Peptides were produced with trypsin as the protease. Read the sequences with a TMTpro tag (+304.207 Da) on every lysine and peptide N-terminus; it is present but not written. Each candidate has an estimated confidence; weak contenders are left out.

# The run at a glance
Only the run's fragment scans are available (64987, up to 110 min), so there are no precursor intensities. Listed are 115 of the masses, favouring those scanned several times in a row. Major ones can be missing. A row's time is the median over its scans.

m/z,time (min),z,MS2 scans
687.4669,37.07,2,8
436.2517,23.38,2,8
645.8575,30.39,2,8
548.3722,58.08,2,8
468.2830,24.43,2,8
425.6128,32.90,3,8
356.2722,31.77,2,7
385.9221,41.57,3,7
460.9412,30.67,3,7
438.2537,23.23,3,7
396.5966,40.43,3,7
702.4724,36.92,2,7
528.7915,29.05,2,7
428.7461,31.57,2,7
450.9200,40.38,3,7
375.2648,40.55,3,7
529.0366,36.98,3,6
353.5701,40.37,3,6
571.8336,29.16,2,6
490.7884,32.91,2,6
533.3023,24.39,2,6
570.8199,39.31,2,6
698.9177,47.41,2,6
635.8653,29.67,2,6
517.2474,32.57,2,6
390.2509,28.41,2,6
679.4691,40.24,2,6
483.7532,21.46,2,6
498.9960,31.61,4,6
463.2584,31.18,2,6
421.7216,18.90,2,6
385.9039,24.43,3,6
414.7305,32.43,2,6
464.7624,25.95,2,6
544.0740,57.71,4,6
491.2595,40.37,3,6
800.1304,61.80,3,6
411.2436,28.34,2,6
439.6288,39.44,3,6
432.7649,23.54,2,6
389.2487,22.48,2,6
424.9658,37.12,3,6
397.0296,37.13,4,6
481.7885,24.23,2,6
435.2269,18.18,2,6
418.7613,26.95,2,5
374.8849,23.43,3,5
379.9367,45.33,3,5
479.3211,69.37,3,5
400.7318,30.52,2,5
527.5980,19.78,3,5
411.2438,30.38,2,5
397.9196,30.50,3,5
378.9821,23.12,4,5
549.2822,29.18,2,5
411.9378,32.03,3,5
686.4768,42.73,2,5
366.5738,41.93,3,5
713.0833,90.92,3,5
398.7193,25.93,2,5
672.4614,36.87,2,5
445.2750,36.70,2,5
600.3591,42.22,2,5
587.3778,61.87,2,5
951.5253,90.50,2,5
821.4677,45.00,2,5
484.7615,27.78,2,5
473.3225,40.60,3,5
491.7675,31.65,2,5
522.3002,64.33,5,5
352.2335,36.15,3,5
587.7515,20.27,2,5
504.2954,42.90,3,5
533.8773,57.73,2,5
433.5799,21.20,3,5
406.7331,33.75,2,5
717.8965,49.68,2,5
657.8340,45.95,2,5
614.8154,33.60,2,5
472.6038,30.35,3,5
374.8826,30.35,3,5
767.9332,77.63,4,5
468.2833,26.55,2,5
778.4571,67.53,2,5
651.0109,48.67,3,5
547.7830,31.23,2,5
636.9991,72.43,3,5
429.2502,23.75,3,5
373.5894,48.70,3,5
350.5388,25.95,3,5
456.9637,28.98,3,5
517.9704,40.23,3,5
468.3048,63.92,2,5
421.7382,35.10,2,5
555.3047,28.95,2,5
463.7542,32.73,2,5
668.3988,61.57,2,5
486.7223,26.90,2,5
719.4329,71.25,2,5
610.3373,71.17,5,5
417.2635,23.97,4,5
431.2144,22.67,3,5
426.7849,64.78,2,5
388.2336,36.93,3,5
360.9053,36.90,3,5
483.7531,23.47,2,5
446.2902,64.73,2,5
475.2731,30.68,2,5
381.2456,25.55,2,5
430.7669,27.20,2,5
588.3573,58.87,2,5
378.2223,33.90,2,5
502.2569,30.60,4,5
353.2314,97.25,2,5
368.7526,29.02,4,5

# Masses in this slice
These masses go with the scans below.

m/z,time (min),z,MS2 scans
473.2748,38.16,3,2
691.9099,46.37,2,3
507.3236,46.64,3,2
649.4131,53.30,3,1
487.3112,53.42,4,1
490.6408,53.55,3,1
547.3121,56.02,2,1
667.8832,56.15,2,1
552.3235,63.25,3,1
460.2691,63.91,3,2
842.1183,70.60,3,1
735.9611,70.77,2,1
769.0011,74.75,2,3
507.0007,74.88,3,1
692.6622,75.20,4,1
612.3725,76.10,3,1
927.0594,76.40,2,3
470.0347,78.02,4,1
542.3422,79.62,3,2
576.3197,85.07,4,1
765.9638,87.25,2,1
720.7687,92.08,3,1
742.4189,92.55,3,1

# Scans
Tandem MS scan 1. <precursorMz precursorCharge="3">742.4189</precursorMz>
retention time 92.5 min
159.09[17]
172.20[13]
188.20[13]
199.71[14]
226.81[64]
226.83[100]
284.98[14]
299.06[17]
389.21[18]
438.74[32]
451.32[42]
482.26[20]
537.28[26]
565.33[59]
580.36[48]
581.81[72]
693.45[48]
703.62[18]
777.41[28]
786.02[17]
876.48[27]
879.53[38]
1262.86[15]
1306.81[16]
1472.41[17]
Assignment: M(+15.99)IPDVSQALAWLEK
Est. probability: 0.99
Alternatives: none found
Matched peaks: W immonium (159.09) | y1 (451.32) | b2 (565.33) | y2 (580.36) | y3 (693.45) | b4 (777.41) | b5 (876.48) | y4 (879.53)

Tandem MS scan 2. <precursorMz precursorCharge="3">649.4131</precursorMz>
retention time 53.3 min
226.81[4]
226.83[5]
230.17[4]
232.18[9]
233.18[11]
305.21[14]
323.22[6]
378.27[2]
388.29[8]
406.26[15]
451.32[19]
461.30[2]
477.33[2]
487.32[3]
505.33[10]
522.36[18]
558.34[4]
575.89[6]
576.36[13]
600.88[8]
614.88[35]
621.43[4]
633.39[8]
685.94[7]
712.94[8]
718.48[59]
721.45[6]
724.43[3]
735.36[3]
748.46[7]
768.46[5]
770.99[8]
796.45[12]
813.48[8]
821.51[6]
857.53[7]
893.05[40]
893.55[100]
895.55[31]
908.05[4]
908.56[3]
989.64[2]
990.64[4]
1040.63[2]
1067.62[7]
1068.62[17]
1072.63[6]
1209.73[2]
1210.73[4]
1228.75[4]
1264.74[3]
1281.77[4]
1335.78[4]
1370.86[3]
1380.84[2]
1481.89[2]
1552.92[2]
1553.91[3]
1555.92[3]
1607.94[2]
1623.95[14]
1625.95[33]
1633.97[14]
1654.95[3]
Assignment: TVAGYKPVAK
Est. probability: 0.99
Alternatives: none found
Matched peaks: tag ion (305.21) | a1 (378.27) | b1 (406.26) | y1 (451.32) | a2 (477.33) | b2-H2O (487.32) | b2 (505.33) | y2 (522.36) | y5++ (575.89) | b3 (576.36) | b6++ (614.88) | y3 (621.43) | b4 (633.39) | y7++ (685.94) | b8++ (712.94) | y4 (718.48) | y8++ (721.45) | internal AGYK (724.43) | b9++ (748.46) | a5 (768.46) | y9++ (770.99) | b5 (796.45) | b6 (1228.75) | y7 (1370.86)

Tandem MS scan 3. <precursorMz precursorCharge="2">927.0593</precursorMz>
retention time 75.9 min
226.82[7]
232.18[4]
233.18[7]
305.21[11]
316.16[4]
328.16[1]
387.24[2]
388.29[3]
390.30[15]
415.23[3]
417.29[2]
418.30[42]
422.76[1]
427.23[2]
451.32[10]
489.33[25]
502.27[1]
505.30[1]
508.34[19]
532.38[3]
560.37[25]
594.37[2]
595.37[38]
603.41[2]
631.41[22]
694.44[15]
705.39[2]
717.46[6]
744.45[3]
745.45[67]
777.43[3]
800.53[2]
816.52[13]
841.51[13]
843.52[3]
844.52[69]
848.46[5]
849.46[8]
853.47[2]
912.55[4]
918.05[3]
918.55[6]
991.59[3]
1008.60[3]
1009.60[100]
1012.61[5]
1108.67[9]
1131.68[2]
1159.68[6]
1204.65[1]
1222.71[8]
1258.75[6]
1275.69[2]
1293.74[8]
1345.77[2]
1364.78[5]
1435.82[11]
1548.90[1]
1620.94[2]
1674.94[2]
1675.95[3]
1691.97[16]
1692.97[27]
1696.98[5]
Assignment: IAAANVPAFVSGK
Est. probability: 0.99
Alternatives: none found
Matched peaks: tag ion (305.21) | internal PAF (316.16) | internal AAAN (328.16) | a1 (390.30) | internal VPAF (415.23) | b1 (418.30) | y1 (451.32) | b2 (489.33) | internal PAFVS (502.27) | y7++ (505.30) | y2 (508.34) | a3 (532.38) | b3 (560.37) | y3 (595.37) | a4 (603.41) | b4 (631.41) | y4 (694.44) | a5 (717.46) | b5 (745.45) | a6 (816.52) | y5 (841.51) | b6 (844.52) | y6 (912.55) | parent-H2O++ (918.05) | parent-NH3++ (918.55) | y7-H2O (991.59) | y7 (1009.60) | b8 (1012.61) | y8 (1108.67) | a9 (1131.68) | b9 (1159.68) | y9 (1222.71) | b10 (1258.75) | y10 (1293.74) | b11 (1345.77) | y11 (1364.78) | y12 (1435.82)

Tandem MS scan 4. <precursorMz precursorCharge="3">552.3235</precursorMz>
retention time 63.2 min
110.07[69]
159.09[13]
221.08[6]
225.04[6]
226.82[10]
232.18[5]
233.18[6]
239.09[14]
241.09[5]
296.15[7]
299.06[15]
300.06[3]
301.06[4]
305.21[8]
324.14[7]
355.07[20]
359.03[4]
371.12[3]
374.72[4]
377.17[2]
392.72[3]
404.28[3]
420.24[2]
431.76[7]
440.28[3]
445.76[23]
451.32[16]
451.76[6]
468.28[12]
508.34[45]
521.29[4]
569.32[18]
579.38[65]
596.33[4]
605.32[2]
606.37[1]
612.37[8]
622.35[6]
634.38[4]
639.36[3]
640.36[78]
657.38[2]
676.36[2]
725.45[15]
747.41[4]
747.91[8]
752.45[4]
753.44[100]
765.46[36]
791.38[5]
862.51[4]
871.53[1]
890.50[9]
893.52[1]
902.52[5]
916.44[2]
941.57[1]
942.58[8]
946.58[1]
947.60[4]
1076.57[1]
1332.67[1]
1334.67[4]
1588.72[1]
Assignment: YTALHWAGK
Est. probability: 0.99
Alternatives: none found
Matched peaks: H immonium (110.07) | W immonium (159.09) | internal HW-CO (296.15) | tag ion (305.21) | internal HW (324.14) | y4-NH3++ (374.72) | a1 (440.28) | b5++ (445.76) | y1 (451.32) | y5++ (451.76) | b1 (468.28) | y2 (508.34) | b2 (569.32) | y3 (579.38) | a3 (612.37) | b3-H2O (622.35) | b3 (640.36) | a4 (725.45) | b4 (753.44) | y4 (765.46) | a5 (862.51) | b5 (890.50) | y5 (902.52) | b6 (1076.57)

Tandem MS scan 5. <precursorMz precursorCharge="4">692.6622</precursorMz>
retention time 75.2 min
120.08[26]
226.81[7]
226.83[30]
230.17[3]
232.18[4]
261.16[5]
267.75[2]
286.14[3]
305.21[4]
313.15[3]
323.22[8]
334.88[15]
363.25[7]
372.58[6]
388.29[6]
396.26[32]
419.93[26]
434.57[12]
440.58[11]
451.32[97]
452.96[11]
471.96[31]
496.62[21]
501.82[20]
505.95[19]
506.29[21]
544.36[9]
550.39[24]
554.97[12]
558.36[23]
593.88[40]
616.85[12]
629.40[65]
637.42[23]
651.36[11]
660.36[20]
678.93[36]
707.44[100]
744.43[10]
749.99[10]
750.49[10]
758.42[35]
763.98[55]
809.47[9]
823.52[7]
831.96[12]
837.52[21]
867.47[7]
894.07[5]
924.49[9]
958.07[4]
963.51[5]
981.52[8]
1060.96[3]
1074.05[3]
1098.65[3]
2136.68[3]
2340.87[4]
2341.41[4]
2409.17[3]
Assignment: KHQIAAVGLFLGDGDSVK
Est. probability: 0.99
Alternatives: none found
Matched peaks: F immonium (120.08) | internal LF (261.16) | internal LGD (286.14) | tag ion (305.21) | b3+++ (334.88) | b4+++ (372.58) | b5+++ (396.26) | b6+++ (419.93) | y1 (451.32) | b7+++ (452.96) | b8+++ (471.96) | b3++ (501.82) | y2 (550.39) | b4++ (558.36) | b5++ (593.88) | b6++ (629.40) | y3 (637.42) | b7++ (678.93) | b8++ (707.44) | b9++ (763.98) | y5 (809.47) | b10++ (837.52) | b11++ (894.07) | y6 (924.49) | y7-H2O (963.51) | y7 (981.52)

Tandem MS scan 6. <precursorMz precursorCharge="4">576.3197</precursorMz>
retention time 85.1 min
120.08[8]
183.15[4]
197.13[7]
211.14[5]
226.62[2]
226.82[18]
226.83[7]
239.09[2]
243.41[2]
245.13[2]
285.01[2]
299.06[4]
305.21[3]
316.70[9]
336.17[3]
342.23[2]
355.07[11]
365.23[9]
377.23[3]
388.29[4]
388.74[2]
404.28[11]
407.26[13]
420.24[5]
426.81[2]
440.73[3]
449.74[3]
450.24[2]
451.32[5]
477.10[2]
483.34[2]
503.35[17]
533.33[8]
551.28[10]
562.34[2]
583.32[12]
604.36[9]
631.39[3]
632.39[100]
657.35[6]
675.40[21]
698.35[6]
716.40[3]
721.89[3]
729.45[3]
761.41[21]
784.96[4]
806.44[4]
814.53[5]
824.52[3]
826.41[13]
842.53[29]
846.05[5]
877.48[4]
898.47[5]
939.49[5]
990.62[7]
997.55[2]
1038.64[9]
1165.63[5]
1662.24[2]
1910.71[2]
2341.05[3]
Assignment: DIAAMAIFPAVHPLTSTSR
Est. probability: 0.99
Alternatives: none found
Matched peaks: F immonium (120.08) | tag ion (305.21) | b1 (420.24) | y8-H2O++ (440.73) | y8++ (449.74) | y4 (450.24) | b2 (533.33) | y5 (551.28) | y11++ (583.32) | b3 (604.36) | b4 (675.40) | y7 (761.41) | b5 (806.44) | b6 (877.48) | y8 (898.47) | y9 (997.55) | y11 (1165.63)

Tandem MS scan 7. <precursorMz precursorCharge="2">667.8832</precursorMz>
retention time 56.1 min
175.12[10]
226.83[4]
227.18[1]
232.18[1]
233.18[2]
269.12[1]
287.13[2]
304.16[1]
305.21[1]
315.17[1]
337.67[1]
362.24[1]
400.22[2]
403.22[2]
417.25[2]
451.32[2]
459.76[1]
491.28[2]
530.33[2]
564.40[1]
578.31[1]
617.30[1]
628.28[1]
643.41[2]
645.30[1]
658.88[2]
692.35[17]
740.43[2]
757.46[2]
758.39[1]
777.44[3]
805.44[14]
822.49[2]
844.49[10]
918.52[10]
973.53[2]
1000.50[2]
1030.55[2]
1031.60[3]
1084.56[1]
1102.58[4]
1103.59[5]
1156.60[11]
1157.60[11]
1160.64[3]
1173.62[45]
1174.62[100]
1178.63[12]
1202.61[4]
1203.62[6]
Assignment: GESNILLER
Est. probability: 0.99
Alternatives: none found
Matched peaks: y1 (175.12) | y2-NH3 (287.13) | y2 (304.16) | tag ion (305.21) | internal SNI (315.17) | b1 (362.24) | y3-NH3 (400.22) | y3 (417.25) | b2 (491.28) | y4 (530.33) | b3 (578.31) | y5 (643.41) | parent-H2O++ (658.88) | b4 (692.35) | y6-NH3 (740.43) | y6 (757.46) | a5 (777.44) | b5 (805.44) | y7 (844.49) | b6 (918.52) | y8 (973.53) | b7 (1031.60) | b8 (1160.64)

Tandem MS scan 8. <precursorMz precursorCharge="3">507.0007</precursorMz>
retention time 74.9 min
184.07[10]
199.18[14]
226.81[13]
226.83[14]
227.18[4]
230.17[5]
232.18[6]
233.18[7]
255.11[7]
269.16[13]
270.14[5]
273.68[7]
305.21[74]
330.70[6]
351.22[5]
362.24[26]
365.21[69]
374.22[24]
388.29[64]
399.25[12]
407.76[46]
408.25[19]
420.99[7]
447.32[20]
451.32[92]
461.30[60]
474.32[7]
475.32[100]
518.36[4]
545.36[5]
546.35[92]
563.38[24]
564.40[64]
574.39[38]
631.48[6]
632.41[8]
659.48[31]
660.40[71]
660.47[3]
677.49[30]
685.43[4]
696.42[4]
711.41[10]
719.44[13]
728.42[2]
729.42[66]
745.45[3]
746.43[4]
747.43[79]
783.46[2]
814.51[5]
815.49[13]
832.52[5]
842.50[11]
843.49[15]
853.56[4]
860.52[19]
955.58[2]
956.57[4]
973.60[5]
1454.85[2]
Assignment: unidentified

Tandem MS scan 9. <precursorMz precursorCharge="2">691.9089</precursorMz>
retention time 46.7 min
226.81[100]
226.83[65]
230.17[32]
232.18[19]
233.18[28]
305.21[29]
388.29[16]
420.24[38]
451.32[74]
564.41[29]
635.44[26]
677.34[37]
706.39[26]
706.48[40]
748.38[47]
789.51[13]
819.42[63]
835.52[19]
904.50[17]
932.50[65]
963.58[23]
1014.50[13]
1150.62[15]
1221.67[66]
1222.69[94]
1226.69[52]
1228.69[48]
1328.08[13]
Assignment: DGAEAAIK
Est. probability: 0.99
Alternatives: none found
Matched peaks: tag ion (305.21) | b1 (420.24) | y1 (451.32) | y2 (564.41) | y3 (635.44) | b4 (677.34) | y4 (706.48) | b5 (748.38) | b6 (819.42) | y5 (835.52) | a7 (904.50) | b7 (932.50) | y7 (963.58)

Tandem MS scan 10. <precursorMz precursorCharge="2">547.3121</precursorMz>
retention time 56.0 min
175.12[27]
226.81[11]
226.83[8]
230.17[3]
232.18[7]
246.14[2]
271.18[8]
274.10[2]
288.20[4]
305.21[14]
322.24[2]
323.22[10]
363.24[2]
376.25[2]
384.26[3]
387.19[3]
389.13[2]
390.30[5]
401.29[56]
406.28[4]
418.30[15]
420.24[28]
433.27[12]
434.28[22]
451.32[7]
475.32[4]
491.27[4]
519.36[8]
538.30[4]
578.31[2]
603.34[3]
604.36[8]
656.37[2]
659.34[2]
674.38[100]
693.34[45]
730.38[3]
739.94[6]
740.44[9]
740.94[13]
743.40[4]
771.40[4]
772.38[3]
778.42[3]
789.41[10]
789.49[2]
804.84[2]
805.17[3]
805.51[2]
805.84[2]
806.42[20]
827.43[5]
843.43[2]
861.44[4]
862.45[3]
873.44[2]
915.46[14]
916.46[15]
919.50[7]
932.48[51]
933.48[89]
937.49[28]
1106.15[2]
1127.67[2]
Assignment: DASDLLR
Est. probability: 0.99
Alternatives: none found
Matched peaks: y1 (175.12) | y2-NH3 (271.18) | internal ASD (274.10) | y2 (288.20) | tag ion (305.21) | y3-NH3 (384.26) | internal ASDL (387.19) | y3 (401.29) | b1 (420.24) | b2 (491.27) | parent-H2O++ (538.30) | b3 (578.31) | y5 (603.34) | y6-H2O (656.37) | y6 (674.38) | b4 (693.34) | a5 (778.42) | b5 (806.42) | b6 (919.50)

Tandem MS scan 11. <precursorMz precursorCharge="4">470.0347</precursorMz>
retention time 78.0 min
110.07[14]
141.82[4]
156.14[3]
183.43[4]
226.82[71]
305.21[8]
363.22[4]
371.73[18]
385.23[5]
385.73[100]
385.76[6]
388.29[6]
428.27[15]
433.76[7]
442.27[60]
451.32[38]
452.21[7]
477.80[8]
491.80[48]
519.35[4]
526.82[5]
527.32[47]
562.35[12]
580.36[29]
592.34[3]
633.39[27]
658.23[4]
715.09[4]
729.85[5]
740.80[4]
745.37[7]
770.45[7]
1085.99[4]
Assignment: ITNHLVAMIEK
Est. probability: 0.99
Alternatives: none found
Matched peaks: H immonium (110.07) | tag ion (305.21) | b4++ (385.73) | b5-NH3++ (433.76) | b5++ (442.27) | y1 (451.32) | b6++ (491.80) | b2 (519.35) | b7++ (527.32) | y2-H2O (562.35) | y2 (580.36) | b3 (633.39) | b4 (770.45)

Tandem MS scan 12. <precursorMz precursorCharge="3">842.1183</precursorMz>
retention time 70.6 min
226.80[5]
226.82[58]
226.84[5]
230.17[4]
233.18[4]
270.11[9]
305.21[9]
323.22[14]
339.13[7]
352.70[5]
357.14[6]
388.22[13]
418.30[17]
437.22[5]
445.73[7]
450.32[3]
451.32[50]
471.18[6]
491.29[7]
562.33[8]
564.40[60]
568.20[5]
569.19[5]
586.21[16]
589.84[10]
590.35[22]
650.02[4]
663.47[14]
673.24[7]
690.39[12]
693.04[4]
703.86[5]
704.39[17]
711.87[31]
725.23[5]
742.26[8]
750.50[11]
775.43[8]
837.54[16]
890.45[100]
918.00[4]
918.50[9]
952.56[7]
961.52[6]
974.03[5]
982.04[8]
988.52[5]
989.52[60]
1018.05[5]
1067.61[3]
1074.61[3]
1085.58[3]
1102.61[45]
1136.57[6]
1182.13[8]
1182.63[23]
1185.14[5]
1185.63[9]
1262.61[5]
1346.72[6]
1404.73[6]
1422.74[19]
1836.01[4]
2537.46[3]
Assignment: LGDNADVIPGDSNDSSVLK
Est. probability: 0.99
Alternatives: none found
Matched peaks: internal PGD (270.11) | tag ion (305.21) | internal PGDS (357.14) | b1 (418.30) | y1 (451.32) | internal PGDSN (471.18) | y2 (564.40) | internal PGDSND (586.21) | b3 (590.35) | y3 (663.47) | b4 (704.39) | y11++ (711.87) | y4 (750.50) | b5 (775.43) | y5 (837.54) | b6 (890.45) | y6 (952.56) | a7 (961.52) | b7 (989.52) | a8 (1074.61) | b8-NH3 (1085.58) | b8 (1102.61) | b9-NH3 (1182.63) | y11-H2O (1404.73) | y11 (1422.74)

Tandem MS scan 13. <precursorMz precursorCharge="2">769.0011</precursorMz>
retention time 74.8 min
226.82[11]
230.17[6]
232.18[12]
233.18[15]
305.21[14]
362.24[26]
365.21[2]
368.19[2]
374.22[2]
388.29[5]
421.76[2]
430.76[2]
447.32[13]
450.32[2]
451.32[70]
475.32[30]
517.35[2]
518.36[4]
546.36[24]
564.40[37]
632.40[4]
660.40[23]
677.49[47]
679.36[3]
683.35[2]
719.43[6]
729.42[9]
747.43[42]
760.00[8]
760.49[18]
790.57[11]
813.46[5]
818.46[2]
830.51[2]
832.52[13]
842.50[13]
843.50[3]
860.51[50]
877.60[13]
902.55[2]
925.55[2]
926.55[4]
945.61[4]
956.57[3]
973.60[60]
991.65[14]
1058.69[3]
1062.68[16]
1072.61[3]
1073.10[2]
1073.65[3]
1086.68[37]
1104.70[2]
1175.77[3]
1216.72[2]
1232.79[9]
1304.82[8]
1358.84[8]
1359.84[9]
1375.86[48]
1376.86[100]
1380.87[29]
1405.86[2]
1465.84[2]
Assignment: GIANSILIK
Est. probability: 0.99
Alternatives: none found
Matched peaks: tag ion (305.21) | b1 (362.24) | a2 (447.32) | y1 (451.32) | b2 (475.32) | a3 (518.36) | b3 (546.36) | y2 (564.40) | a4 (632.40) | b4 (660.40) | y3 (677.49) | a5 (719.43) | b5-H2O (729.42) | b5 (747.43) | parent-H2O++ (760.00) | parent-NH3++ (760.49) | y4 (790.57) | a6 (832.52) | b6-H2O (842.50) | b6 (860.51) | y5 (877.60) | a7 (945.61) | b7-NH3 (956.57) | b7 (973.60) | y6 (991.65) | a8 (1058.69) | y7 (1062.68) | b8 (1086.68) | y8 (1175.77)

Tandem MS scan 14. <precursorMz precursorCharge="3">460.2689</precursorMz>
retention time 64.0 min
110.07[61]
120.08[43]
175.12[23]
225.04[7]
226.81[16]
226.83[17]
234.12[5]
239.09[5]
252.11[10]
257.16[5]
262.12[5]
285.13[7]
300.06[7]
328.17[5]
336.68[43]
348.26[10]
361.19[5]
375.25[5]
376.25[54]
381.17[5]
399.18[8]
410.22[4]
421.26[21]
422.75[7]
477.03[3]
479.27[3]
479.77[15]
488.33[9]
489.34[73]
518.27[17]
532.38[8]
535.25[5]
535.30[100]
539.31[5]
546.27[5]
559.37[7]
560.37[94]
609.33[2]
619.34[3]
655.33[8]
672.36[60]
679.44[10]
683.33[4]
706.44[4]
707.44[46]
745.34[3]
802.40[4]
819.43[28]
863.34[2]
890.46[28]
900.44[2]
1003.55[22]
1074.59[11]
Assignment: ALAFHNFVR
Est. probability: 0.99
Alternatives: none found
Matched peaks: H immonium (110.07) | F immonium (120.08) | y1 (175.12) | internal NF-CO (234.12) | internal HN (252.11) | y2-NH3 (257.16) | internal NF (262.12) | internal FH (285.13) | y5-NH3++ (328.17) | y5++ (336.68) | a1 (348.26) | internal NFV (361.19) | b1 (376.25) | internal FHN (399.18) | y6++ (410.22) | y3 (421.26) | b5++ (422.75) | b6++ (479.77) | b2 (489.34) | y4-NH3 (518.27) | a3 (532.38) | y4 (535.30) | b3 (560.37) | y5-NH3 (655.33) | y5 (672.36) | a4 (679.44) | b4 (707.44) | y6-NH3 (802.40) | y6 (819.43) | y7 (890.46) | y8 (1003.55)

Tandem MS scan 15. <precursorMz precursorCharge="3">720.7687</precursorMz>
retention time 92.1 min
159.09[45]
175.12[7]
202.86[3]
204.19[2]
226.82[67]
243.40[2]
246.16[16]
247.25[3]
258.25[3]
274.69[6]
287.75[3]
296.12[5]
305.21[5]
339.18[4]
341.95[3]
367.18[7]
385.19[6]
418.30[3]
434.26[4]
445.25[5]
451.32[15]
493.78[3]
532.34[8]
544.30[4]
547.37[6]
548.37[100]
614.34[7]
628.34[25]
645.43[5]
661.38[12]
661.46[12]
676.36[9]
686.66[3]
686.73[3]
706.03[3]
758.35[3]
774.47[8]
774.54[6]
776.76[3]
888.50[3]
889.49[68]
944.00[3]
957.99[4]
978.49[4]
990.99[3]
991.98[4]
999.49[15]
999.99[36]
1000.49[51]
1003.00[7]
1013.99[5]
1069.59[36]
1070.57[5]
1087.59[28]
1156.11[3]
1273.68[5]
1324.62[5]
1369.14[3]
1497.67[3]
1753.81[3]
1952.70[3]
Assignment: ELNLDPTWILLPK
Est. probability: 0.99
Alternatives: none found
Matched peaks: W immonium (159.09) | y2++ (274.69) | tag ion (305.21) | internal PTW-H2O (367.18) | internal PTW (385.19) | b1 (434.26) | y1 (451.32) | y2 (548.37) | b3 (661.38) | y3 (661.46) | b4 (774.47) | y4 (774.54) | b5 (889.49) | b7-H2O (1069.59) | b7-NH3 (1070.57) | b7 (1087.59) | b8 (1273.68)

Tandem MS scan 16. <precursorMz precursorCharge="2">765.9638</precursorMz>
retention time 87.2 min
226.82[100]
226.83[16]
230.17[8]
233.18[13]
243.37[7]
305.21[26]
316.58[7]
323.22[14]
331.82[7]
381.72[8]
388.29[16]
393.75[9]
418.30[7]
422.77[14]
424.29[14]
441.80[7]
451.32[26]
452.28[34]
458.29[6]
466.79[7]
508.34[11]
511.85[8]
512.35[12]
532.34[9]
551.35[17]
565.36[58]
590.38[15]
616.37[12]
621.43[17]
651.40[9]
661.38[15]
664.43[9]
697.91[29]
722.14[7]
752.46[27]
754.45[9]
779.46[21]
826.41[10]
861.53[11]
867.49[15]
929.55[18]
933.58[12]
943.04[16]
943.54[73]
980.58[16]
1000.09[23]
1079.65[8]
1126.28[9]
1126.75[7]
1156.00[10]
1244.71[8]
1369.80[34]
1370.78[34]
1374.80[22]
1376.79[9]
Assignment: FVLDMGKI
Est. probability: 0.98
Alternatives: none found
Matched peaks: tag ion (305.21) | a1 (424.29) | b1 (452.28) | b2 (551.35) | y3 (621.43) | b3 (664.43) | y4 (752.46) | b4 (779.46) | y5 (867.49) | y6 (980.58) | y7 (1079.65)

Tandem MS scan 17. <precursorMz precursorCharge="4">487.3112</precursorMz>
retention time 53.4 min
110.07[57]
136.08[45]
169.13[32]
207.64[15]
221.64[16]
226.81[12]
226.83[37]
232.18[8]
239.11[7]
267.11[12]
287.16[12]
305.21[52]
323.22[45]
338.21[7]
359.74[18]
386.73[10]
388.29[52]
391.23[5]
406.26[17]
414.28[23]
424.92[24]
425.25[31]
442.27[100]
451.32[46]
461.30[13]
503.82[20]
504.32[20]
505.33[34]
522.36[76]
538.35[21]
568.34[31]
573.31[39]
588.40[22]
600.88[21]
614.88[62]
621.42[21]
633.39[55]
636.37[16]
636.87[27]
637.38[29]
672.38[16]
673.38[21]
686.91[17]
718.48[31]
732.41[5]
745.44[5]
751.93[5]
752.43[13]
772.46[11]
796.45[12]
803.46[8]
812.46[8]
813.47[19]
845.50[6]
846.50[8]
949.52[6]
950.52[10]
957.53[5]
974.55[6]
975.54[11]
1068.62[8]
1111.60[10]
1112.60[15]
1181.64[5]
The same neutral mass as scan 2, in a different charge state and at about the same time. The peaks in common include scan 2's b2, b4, b5, b6++, y1, y2, y3 and y4.
Assignment: TVAGYKPVAK
Est. probability: 0.99
Alternatives: none found
Matched peaks: Y immonium (136.08) | tag ion (305.21) | y4++ (359.74) | b1 (406.26) | y1 (451.32) | b2 (505.33) | y2 (522.36) | b6++ (614.88) | y3 (621.42) | b4 (633.39) | y4 (718.48) | b5 (796.45)

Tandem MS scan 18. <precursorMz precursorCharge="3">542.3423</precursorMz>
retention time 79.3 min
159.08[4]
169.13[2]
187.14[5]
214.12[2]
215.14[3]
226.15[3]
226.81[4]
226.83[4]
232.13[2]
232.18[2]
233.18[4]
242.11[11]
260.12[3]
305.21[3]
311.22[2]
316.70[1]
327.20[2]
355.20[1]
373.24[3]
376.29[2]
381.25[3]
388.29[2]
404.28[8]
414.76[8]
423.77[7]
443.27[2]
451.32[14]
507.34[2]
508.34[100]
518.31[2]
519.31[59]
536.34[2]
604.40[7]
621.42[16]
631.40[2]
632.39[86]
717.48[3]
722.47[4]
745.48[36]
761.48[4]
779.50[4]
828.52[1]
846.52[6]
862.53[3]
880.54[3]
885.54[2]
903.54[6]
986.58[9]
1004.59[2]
Assignment: VDIITGTLGK
Est. probability: 0.99
Alternatives: none found
Matched peaks: internal TG (159.08) | internal IT-CO (187.14) | internal IT (215.14) | internal TGT-H2O (242.11) | internal TGT (260.12) | tag ion (305.21) | y3++ (311.22) | a1 (376.29) | y5-H2O++ (381.25) | b1 (404.28) | y1 (451.32) | y2 (508.34) | b2 (519.31) | parent-H2O+++ (536.34) | a3 (604.40) | y3 (621.42) | b3 (632.39) | a4 (717.48) | y4 (722.47) | b4 (745.48) | y5-H2O (761.48) | y5 (779.50) | b5-H2O (828.52) | b5 (846.52) | y6-H2O (862.53) | y6 (880.54) | b6-H2O (885.54) | b6 (903.54) | b7-H2O (986.58) | b7 (1004.59)

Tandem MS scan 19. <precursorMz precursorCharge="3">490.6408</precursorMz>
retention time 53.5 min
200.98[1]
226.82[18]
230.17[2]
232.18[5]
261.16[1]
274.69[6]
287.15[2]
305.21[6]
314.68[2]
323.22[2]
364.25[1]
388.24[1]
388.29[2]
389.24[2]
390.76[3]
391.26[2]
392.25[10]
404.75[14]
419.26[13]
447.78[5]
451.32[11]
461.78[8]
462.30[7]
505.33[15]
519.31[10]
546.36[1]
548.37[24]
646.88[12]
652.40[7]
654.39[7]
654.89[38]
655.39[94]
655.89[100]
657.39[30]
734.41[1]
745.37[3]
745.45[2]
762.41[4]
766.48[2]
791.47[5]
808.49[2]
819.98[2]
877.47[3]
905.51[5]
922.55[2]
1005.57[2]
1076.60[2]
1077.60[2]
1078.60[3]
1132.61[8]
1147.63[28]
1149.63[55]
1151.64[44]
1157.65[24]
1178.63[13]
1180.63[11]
Assignment: SLFRNPK
Est. probability: 0.99
Alternatives: none found
Matched peaks: y2++ (274.69) | tag ion (305.21) | a1 (364.25) | b1 (392.25) | b4++ (404.75) | y1 (451.32) | b5++ (461.78) | b2 (505.33) | y2 (548.37) | b3 (652.40) | b4-NH3 (791.47) | b4 (808.49) | b5-NH3 (905.51) | b5 (922.55)

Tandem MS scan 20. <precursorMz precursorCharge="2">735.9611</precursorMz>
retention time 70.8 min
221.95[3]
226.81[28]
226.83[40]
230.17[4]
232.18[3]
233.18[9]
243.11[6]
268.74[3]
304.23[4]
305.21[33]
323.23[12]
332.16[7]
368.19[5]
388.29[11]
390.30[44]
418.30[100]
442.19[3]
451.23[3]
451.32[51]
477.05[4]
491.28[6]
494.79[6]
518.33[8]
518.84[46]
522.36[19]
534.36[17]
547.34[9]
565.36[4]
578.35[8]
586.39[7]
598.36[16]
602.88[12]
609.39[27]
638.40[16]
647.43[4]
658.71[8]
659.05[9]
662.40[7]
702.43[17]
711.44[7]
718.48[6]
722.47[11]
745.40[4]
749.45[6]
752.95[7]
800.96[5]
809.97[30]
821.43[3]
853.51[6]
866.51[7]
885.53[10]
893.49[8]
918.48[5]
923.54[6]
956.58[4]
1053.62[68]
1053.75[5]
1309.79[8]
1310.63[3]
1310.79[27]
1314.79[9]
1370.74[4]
Assignment: IPAYLSAK
Est. probability: 0.99
Alternatives: none found
Matched peaks: tag ion (305.21) | internal PAY (332.16) | a1 (390.30) | b1 (418.30) | y1 (451.32) | y2 (522.36) | b3 (586.39) | y3 (609.39) | y4 (722.47) | b4 (749.45) | y5 (885.53) | y6 (956.58) | y7 (1053.62)

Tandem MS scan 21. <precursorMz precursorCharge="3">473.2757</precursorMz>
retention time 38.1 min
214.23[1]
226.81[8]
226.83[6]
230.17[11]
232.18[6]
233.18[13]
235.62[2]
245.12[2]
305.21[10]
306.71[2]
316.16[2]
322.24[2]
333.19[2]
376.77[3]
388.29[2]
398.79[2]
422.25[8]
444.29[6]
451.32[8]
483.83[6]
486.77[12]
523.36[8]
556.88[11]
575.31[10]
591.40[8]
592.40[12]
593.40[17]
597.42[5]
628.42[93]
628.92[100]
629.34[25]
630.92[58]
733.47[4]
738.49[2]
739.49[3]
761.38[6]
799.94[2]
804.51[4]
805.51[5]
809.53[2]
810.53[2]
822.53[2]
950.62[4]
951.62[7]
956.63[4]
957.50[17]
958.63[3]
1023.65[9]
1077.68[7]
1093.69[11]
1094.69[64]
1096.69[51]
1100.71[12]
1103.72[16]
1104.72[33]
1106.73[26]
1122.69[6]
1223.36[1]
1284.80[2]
Assignment: RPVADEIASR
Est. probability: 0.90
Alternatives: none found
Matched peaks: y2-NH3 (245.12) | tag ion (305.21) | y3-NH3 (316.16) | y3 (333.19) | b5++ (422.25) | b6++ (486.77) | y5 (575.31) | y7 (761.38) | y9 (957.50)

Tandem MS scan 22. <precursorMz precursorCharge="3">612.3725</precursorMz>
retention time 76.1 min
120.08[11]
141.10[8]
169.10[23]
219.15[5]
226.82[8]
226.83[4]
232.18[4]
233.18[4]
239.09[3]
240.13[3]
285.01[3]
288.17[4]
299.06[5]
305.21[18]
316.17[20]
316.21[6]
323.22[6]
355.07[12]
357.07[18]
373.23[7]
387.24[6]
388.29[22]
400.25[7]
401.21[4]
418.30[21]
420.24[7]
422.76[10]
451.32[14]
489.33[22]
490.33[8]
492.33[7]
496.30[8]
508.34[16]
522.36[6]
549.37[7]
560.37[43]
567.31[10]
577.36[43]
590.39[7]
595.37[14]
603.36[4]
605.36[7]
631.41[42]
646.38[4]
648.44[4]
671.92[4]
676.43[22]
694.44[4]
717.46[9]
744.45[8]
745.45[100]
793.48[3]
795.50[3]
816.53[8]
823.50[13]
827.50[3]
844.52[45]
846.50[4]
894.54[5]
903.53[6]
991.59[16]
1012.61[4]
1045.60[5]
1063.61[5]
Assignment: unidentified

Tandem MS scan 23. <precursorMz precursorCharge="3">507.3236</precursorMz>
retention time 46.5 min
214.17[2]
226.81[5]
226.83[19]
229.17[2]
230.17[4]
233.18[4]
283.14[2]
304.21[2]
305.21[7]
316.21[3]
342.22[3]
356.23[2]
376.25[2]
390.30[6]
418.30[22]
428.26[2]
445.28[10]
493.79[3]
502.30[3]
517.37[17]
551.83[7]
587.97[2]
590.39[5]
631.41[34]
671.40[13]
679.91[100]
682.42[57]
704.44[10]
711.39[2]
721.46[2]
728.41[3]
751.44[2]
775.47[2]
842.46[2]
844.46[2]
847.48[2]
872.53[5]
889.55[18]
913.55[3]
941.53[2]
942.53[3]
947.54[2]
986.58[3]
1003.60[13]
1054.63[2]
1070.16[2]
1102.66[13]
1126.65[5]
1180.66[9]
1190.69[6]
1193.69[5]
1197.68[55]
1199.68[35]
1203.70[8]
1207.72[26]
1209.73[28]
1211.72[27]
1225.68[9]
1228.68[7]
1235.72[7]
Assignment: LVNPANKR
Est. probability: 0.99
Alternatives: none found
Matched peaks: internal NPA (283.14) | y2++ (304.21) | tag ion (305.21) | a1 (390.30) | b1 (418.30) | y5++ (445.28) | y6-NH3++ (493.79) | y6++ (502.30) | b2 (517.37) | y7++ (551.83) | y2-NH3 (590.39) | b3 (631.41) | y3-NH3 (704.44) | y3 (721.46) | y4-NH3 (775.47) | y5-NH3 (872.53) | y5 (889.55) | b6 (913.55) | y6-NH3 (986.58) | y6 (1003.60) | y7 (1102.66)

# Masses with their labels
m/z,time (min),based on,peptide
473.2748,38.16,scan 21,RPVADEIASR
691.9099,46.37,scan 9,DGAEAAIK
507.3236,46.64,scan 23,LVNPANKR
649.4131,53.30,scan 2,TVAGYKPVAK
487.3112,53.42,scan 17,TVAGYKPVAK
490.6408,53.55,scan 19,SLFRNPK
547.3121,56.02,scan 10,DASDLLR
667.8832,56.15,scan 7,GESNILLER
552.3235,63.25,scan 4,YTALHWAGK
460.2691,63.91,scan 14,ALAFHNFVR
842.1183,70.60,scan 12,LGDNADVIPGDSNDSSVLK
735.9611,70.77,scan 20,IPAYLSAK
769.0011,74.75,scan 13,GIANSILIK
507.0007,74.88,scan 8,unknown
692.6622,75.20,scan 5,KHQIAAVGLFLGDGDSVK
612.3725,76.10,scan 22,unknown
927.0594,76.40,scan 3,IAAANVPAFVSGK
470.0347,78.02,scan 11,ITNHLVAMIEK
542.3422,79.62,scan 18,VDIITGTLGK
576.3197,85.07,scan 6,DIAAMAIFPAVHPLTSTSR
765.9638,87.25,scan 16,FVLDMGKI
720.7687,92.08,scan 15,ELNLDPTWILLPK
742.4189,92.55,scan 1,M(+15.99)IPDVSQALAWLEK